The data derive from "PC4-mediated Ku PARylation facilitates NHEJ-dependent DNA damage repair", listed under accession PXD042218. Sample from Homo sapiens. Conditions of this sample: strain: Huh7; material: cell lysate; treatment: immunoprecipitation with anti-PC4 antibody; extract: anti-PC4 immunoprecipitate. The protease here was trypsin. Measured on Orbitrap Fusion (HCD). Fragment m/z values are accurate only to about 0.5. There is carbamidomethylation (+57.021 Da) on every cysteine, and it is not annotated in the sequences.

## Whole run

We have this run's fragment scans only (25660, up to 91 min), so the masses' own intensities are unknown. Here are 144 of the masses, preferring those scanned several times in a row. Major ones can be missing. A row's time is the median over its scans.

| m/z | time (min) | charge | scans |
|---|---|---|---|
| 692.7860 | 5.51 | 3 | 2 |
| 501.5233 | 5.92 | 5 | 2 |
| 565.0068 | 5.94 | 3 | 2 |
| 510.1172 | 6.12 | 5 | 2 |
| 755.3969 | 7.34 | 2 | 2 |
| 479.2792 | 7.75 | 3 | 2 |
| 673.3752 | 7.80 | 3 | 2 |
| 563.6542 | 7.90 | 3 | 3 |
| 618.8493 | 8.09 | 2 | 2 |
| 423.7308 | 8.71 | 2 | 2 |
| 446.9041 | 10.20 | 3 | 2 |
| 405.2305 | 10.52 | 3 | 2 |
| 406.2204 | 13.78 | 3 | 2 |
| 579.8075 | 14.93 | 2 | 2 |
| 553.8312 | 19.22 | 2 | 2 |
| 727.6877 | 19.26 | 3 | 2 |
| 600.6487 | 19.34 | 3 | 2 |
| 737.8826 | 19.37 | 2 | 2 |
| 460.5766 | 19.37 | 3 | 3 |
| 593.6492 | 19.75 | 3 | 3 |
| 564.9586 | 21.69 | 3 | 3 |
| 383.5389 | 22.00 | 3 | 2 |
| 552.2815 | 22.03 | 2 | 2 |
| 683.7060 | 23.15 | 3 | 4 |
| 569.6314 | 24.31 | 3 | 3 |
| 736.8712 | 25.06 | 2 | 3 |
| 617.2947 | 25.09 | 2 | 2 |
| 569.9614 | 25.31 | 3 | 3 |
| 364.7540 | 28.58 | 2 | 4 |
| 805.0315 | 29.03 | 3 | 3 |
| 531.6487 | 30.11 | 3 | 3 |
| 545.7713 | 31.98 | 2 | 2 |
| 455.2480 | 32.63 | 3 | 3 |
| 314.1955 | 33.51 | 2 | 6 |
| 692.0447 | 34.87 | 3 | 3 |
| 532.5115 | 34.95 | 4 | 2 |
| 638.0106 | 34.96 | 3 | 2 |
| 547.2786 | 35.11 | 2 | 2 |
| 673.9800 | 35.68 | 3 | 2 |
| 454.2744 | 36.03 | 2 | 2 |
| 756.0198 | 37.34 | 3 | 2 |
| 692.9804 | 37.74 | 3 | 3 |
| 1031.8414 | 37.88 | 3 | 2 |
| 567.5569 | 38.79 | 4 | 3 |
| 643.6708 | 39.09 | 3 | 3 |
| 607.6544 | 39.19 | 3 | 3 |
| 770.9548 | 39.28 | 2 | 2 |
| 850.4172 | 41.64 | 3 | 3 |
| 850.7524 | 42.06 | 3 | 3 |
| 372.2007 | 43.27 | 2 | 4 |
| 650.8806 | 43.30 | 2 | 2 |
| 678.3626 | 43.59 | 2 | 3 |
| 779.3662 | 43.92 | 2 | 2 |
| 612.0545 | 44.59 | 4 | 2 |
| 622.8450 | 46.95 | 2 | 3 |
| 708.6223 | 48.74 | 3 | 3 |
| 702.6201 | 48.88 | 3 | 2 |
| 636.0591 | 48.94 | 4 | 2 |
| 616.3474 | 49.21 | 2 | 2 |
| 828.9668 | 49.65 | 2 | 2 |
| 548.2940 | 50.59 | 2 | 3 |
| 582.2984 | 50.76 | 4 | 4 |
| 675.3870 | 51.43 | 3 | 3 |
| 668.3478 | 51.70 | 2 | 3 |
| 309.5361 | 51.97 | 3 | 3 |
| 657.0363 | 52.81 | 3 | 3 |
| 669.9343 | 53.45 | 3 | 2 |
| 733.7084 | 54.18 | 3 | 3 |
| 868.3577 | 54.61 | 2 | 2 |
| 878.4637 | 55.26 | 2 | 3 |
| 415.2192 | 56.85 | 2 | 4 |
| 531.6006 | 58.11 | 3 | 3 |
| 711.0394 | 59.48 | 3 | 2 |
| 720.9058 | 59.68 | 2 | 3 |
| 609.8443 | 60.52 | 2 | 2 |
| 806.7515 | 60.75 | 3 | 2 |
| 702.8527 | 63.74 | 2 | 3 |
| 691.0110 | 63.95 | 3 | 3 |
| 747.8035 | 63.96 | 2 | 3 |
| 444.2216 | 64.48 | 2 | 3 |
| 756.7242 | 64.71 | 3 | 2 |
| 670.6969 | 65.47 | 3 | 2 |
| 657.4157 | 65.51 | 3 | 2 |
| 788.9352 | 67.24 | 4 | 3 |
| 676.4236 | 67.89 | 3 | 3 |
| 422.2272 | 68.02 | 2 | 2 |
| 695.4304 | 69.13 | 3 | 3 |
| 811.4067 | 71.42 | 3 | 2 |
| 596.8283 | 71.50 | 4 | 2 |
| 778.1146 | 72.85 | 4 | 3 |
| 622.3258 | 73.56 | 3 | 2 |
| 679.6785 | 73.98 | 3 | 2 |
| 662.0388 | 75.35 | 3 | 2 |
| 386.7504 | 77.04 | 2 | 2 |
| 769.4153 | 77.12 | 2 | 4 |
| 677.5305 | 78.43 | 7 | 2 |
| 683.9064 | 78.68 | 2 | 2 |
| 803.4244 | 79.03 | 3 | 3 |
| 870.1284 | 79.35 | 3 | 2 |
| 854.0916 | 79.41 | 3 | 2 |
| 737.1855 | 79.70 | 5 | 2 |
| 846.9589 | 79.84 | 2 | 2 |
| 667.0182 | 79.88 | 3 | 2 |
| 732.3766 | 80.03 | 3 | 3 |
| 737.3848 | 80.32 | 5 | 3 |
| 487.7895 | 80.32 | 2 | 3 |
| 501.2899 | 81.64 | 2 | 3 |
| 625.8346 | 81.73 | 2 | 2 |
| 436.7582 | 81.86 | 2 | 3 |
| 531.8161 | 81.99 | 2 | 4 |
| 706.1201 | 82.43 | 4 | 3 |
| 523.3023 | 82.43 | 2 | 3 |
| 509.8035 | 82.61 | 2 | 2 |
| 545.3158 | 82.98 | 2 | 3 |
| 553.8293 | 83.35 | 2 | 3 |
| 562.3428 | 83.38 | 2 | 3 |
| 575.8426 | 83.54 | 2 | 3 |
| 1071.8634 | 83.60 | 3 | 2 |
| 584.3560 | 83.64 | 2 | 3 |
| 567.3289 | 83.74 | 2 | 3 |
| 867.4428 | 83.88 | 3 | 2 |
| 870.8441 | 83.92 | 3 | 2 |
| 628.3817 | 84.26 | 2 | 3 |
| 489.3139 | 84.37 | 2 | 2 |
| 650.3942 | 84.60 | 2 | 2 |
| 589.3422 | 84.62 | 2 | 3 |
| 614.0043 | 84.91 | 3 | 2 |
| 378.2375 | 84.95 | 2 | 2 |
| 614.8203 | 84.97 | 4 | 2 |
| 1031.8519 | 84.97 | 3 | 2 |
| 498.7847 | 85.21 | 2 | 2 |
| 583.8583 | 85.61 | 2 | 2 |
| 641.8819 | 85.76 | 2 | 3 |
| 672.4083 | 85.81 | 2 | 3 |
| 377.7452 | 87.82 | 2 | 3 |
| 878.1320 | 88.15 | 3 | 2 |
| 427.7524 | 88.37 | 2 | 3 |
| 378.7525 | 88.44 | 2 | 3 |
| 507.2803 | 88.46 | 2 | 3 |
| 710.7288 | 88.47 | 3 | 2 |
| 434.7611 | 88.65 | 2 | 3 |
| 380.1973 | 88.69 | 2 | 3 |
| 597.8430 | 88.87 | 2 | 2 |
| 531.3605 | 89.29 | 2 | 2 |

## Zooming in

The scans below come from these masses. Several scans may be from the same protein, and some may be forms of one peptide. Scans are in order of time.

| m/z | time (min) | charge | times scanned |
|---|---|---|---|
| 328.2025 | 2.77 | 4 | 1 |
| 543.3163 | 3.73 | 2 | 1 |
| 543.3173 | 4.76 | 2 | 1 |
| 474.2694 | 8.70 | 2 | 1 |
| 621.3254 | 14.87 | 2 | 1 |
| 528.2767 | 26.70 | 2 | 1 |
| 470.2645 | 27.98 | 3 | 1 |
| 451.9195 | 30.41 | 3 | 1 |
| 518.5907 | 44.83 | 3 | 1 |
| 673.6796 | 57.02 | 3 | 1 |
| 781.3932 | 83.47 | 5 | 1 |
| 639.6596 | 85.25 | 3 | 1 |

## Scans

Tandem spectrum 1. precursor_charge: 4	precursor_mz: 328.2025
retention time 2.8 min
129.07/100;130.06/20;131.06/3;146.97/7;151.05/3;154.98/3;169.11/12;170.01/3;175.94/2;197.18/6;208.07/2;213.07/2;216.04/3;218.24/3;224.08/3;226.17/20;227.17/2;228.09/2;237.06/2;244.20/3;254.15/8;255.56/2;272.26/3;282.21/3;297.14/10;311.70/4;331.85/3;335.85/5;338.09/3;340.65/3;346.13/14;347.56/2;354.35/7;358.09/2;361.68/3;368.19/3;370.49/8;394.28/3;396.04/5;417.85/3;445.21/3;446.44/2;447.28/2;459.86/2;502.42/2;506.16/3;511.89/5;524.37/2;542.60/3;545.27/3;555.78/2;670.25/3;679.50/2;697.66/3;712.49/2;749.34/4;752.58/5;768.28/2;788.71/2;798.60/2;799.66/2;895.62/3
Assignments: 146.97 = y1, 346.13 = y4, 445.21 = y5, 670.25 = y7, 895.62 = y9, 768.28 = b8, 129.07 = b2 or y1-H2O
Assignment: AGGTKPKKPVGAAK - 99%
From: Histone H1.2 (H1-2, P16403)

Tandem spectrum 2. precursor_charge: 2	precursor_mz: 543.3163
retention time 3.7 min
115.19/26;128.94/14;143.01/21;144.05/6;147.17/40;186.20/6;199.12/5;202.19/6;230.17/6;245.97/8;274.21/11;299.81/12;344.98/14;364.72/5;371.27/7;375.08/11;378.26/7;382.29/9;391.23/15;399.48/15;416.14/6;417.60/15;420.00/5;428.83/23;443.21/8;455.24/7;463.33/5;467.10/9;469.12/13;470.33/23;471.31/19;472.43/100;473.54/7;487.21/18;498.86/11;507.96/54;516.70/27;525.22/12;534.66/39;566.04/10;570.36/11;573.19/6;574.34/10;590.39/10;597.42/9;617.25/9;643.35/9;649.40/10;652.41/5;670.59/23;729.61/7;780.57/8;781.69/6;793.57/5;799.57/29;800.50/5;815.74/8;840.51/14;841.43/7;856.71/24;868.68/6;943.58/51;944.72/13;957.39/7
Assignments: 147.17 = y1, 670.59 = y6, 799.57 = y7, 856.71 = y8, 428.83 = y8^2, 943.58 = y9, 472.43 = y9^2, 507.96 = y10^2, 143.01 = b2, 230.17 = b3, 416.14 = b5, 487.21 = b6, 840.51 = b9, 652.41 = y6-H2O, 469.12 = b6-H2O, 597.42 = b7-H2O, 115.19 = a2, 202.19 = a3, 534.66 = prec-H2O^2, 800.50 = y7 iso1, 841.43 = b9 iso1, 944.72 = y9 iso1
Assignment: AASGEAKPKVK - 99%
From: Histone H1.2 (H1-2, P16403)

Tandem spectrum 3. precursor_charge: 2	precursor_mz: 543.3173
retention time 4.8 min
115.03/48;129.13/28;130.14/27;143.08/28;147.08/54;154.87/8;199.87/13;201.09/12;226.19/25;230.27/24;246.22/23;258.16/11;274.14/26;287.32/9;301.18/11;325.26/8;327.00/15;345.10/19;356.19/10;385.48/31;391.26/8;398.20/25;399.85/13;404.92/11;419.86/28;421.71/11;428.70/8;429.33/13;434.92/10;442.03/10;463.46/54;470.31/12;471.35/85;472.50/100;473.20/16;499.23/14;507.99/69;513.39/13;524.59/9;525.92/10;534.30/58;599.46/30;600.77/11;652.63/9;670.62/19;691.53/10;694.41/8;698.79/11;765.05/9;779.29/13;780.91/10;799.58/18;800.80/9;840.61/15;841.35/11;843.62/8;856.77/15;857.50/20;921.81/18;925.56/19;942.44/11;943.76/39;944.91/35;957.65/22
Same precursor as scan 2. Recurring here: scan 2's b3, b9, y1, y6, y7, y9, y9^2 and y10^2.
Assignments: 147.08 = y1, 246.22 = y2, 471.35 = y4, 599.46 = y5, 670.62 = y6, 799.58 = y7, 943.76 = y9, 472.50 = y9^2, 507.99 = y10^2, 143.08 = b2, 230.27 = b3, 287.32 = b4, 840.61 = b9, 129.13 = y1-H2O, 925.56 = y9-H2O, 398.20 = b5-H2O, 694.41 = b8-H2O, 115.03 = a2, 534.30 = prec-H2O^2
Assignment: AASGEAKPKVK - 99%
From: Histone H1.2 (H1-2, P16403)

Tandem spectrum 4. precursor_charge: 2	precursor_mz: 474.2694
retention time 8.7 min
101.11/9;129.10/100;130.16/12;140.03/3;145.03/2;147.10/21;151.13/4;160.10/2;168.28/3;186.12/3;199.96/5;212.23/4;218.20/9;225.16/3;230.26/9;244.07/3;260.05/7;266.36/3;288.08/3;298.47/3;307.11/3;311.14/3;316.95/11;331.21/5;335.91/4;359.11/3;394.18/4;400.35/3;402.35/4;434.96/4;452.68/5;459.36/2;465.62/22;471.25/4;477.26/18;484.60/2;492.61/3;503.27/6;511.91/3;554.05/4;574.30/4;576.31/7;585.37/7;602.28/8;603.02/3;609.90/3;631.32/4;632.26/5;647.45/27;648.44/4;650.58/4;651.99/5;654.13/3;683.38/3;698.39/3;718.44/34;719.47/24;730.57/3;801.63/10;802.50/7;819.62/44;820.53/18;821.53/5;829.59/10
Assignments: 147.10 = y1, 218.20 = y2, 477.26 = y4, 576.31 = y5, 647.45 = y6, 718.44 = y7, 819.62 = y8, 230.26 = b2, 471.25 = b5, 631.32 = b6, 730.57 = b7, 801.63 = b8, 129.10 = y1-H2O, 212.23 = b2-H2O, 101.11 = a1, 465.62 = prec-H2O^2, 648.44 = y6 iso1, 820.53 = y8 iso1
Assignment: KTAAVCVAK - 99%
From: AP-2 complex subunit beta (AP2B1, P63010) (or a close relative)

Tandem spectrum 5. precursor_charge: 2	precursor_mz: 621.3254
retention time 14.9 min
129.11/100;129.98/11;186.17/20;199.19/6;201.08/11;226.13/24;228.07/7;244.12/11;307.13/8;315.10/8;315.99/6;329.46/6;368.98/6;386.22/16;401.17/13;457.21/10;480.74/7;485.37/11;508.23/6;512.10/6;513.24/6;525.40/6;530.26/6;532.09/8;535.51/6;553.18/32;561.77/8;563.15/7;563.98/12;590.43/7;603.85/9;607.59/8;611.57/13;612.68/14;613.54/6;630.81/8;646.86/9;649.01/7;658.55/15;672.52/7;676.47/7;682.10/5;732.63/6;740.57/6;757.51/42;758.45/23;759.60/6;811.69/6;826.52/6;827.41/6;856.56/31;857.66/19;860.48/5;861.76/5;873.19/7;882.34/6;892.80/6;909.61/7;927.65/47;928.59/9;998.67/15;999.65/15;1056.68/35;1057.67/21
Assignments: 401.17 = y3, 530.26 = y4, 658.55 = y5, 757.51 = y6, 856.56 = y7, 927.65 = y8, 1056.68 = y9, 186.17 = b2, 315.10 = b3, 386.22 = b4, 485.37 = b5, 513.24 = y4-NH3, 740.57 = y6-NH3, 909.61 = y8-H2O, 612.68 = prec-H2O^2, 758.45 = y6 iso1, 857.66 = y7 iso1, 928.59 = y8 iso1, 1057.67 = y9 iso1
Assignment: GKEAVVQEPER - 99%
From: Probable ATP-dependent RNA helicase DDX27 (DDX27, Q96GQ7)

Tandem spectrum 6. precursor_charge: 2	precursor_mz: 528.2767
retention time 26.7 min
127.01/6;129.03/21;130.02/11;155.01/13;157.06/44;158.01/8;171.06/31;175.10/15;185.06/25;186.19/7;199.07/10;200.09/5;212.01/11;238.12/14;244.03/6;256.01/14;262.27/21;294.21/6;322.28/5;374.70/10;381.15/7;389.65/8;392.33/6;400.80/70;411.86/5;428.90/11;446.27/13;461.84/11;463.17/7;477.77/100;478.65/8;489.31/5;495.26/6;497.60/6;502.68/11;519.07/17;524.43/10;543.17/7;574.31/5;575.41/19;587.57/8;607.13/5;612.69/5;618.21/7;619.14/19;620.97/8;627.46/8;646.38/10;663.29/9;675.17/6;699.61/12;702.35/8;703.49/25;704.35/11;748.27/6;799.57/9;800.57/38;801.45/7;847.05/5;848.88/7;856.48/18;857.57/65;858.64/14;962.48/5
Assignments: no ion series assigned
Assignment: no peptide assigned

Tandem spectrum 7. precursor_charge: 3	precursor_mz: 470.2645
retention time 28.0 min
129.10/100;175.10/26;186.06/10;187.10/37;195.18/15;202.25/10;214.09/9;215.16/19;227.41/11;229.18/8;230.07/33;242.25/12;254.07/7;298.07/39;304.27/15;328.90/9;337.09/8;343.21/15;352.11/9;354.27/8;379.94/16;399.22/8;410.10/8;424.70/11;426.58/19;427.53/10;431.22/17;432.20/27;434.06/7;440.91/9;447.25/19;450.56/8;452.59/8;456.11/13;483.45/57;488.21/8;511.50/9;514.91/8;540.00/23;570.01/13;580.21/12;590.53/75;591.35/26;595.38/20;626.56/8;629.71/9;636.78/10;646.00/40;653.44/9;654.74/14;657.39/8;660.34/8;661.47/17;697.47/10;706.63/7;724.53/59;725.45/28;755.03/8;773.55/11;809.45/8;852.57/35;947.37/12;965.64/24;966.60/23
Assignments: 175.10 = y1, 304.27 = y2, 432.20 = y3, 595.38 = y4, 724.53 = y5, 852.57 = y6, 965.64 = y7, 483.45 = y7^2, 540.00 = y8^2, 590.53 = y9^2, 654.74 = y10^2, 230.07 = b2, 343.21 = b6^2, 202.25 = a2, 725.45 = y5 iso1
Assignment: TQTLLKEYKER - 99%
From: Nucleolar protein 14 (NOP14, P78316)

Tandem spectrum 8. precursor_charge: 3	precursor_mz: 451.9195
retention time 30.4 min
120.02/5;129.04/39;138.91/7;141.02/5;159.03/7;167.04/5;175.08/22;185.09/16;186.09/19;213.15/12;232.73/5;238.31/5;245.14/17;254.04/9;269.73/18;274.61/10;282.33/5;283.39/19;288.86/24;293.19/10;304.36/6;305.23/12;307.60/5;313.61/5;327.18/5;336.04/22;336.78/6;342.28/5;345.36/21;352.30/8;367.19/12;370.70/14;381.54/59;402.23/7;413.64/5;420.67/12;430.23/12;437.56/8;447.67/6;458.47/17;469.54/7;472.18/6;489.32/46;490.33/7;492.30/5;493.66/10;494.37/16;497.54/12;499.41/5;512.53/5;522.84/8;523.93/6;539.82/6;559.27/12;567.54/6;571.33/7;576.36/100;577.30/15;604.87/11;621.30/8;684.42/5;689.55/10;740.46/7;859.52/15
Assignments: 175.08 = y1, 489.32 = y4, 245.14 = y4^2, 576.36 = y5, 288.86 = y5^2, 689.55 = y6, 345.36 = y6^2, 859.52 = y8, 430.23 = y8^2, 494.37 = y9^2, 522.84 = y10^2, 571.33 = y11^2, 381.54 = y11^3, 213.15 = b2, 367.19 = b4, 559.27 = y5-NH3, 293.19 = b3-NH3, 185.09 = a2, 490.33 = y4 iso1, 577.30 = y5 iso1
Assignment: (pyro)-QTPGKGLISGKER - 99%
From: Nucleolar protein 14 (NOP14, P78316)

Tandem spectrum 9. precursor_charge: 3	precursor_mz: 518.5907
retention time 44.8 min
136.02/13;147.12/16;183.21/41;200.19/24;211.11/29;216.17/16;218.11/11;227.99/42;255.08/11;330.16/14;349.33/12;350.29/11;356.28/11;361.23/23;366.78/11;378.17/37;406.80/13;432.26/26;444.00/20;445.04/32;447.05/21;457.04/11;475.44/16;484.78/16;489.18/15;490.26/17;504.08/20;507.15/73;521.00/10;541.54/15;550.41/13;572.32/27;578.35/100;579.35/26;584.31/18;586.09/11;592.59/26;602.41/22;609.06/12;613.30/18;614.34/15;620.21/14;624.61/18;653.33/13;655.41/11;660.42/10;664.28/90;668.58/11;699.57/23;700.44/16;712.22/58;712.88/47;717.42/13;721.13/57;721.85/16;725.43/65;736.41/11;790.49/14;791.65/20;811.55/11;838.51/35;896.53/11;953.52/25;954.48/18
Assignments: 147.12 = y1, 218.11 = y2, 378.17 = y3, 507.15 = y4, 578.35 = y5, 725.43 = y6, 838.51 = y7, 953.52 = y8, 541.54 = y9^2, 613.30 = y11^2, 664.28 = y12^2, 721.13 = y13^2, 490.26 = y4-NH3, 811.55 = b8-H2O, 200.19 = a2 or y2-H2O, 361.23 = y3-NH3 or y9^3, 579.35 = y5 iso1, 954.48 = y8 iso1
Assignment: LNTGSKDLFAECAK - 99%
From: General transcription factor IIH subunit 1 (GTF2H1, P32780)

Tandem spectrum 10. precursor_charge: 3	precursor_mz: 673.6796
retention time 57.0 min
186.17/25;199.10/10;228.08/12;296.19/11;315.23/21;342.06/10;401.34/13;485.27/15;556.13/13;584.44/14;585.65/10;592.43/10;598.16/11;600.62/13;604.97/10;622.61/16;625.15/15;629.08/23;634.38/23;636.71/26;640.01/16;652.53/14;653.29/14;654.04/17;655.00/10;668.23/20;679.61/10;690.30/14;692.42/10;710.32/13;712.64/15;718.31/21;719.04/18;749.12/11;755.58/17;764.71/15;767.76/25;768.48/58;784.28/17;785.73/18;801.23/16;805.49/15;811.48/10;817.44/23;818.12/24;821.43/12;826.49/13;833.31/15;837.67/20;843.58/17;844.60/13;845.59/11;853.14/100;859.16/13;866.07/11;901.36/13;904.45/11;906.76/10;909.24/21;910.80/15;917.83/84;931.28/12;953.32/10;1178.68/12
Against scan 5, the neutral mass is about 777.38 Da heavier. Recurring here: scan 5's b2, b3 and b5. Moved by the same mass: that scan's y3 to 1178.68 (y9 here).
Assignments: 1178.68 = y9, 718.31 = y11^2, 767.76 = y12^2, 817.44 = y13^2, 853.14 = y14^2, 917.83 = y15^2, 186.17 = b2, 315.23 = b3, 485.27 = b5, 584.44 = b6, 749.12 = b13^2
Assignment: GKEAVVQEPERSWFQTK - 99%
From: Probable ATP-dependent RNA helicase DDX27 (DDX27, Q96GQ7)

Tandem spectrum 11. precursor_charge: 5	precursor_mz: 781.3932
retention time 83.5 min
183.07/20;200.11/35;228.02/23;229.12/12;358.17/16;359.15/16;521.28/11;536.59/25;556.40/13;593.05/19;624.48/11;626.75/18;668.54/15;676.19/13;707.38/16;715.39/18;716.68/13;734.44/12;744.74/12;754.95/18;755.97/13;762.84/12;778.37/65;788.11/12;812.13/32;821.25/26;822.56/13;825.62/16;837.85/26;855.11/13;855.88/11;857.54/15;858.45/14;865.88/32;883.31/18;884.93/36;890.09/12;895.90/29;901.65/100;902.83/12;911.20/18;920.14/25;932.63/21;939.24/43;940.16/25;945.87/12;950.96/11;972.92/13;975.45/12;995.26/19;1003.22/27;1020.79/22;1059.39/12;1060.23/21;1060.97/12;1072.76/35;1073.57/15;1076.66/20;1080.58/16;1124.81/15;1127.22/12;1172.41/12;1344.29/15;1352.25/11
Assignments: 521.28 = y5, 707.38 = y7, 821.25 = y8, 865.88 = y15^2, 939.24 = y16^2, 1003.22 = y17^2, 1059.39 = y18^2, 228.02 = b2, 358.17 = b3-NH3, 200.11 = a2
Assignment: QVFLATWKDIPNENELQFQIKECHLNADTVSSK - 90%
From: AP-2 complex subunit beta (AP2B1, P63010)

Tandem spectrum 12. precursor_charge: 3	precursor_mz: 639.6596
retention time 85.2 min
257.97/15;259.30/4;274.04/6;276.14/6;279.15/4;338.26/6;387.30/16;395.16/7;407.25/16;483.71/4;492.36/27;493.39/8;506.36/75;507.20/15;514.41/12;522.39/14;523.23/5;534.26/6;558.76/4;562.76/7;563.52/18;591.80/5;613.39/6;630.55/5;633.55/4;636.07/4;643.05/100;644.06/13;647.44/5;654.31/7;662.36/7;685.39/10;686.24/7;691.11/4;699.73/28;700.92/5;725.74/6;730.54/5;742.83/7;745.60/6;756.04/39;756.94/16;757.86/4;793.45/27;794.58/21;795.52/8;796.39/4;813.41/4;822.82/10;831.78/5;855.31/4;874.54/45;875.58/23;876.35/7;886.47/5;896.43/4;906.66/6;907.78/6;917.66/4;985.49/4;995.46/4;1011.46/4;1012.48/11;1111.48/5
Assignments: 276.14 = y2, 407.25 = y3, 633.55 = y5, 793.45 = y6, 906.66 = y7, 522.39 = y8^2, 745.60 = b7, 874.54 = b8, 1011.46 = b9, 506.36 = b9^2, 643.05 = b11^2, 699.73 = b12^2, 756.04 = b13^2, 875.58 = b8 iso1
Assignment: GAIREFAEHICLLMEK - 99%
From: N-acylneuraminate cytidylyltransferase (CMAS, Q8NFW8)

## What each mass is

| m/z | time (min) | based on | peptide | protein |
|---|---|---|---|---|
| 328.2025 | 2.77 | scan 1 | AGGTKPKKPVGAAK | H1-2 |
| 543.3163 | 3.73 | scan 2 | AASGEAKPKVK | H1-2 |
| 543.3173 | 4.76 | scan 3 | AASGEAKPKVK | H1-2 |
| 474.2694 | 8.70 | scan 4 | KTAAVCVAK | AP2B1 (or a close relative) |
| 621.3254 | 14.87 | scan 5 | GKEAVVQEPER | DDX27 |
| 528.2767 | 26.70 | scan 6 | unknown | - |
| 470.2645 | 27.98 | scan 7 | TQTLLKEYKER | NOP14 |
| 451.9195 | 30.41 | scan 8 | (pyro)-QTPGKGLISGKER | NOP14 |
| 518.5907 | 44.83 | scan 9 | LNTGSKDLFAECAK | GTF2H1 |
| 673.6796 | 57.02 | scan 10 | GKEAVVQEPERSWFQTK | DDX27 |
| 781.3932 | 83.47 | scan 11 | QVFLATWKDIPNENELQFQIKECHLNADTVSSK | AP2B1 |
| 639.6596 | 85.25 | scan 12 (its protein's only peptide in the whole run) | GAIREFAEHICLLMEK | CMAS (rests on one peptide) |

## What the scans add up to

- Scans 1, 2 and 3: 2 peptides of Histone H1.2 (H1-2, P16403). These scans cover residues 111-121 and 123-136 of its 213 residues.
- Scans 4 and 11: 2 peptides of AP-2 complex subunit beta (AP2B1, P63010). These scans cover residues 139-147 and 835-867 of its 937 residues. 1 of the peptides could also come from a close relative.
- Scans 5 and 10: 2 peptides of Probable ATP-dependent RNA helicase DDX27 (DDX27, Q96GQ7). These scans cover residues 609-625 of its 765 residues.
- Scans 7 and 8: 2 peptides of Nucleolar protein 14 (NOP14, P78316). These scans cover residues 67-77 and 401-413 of its 857 residues.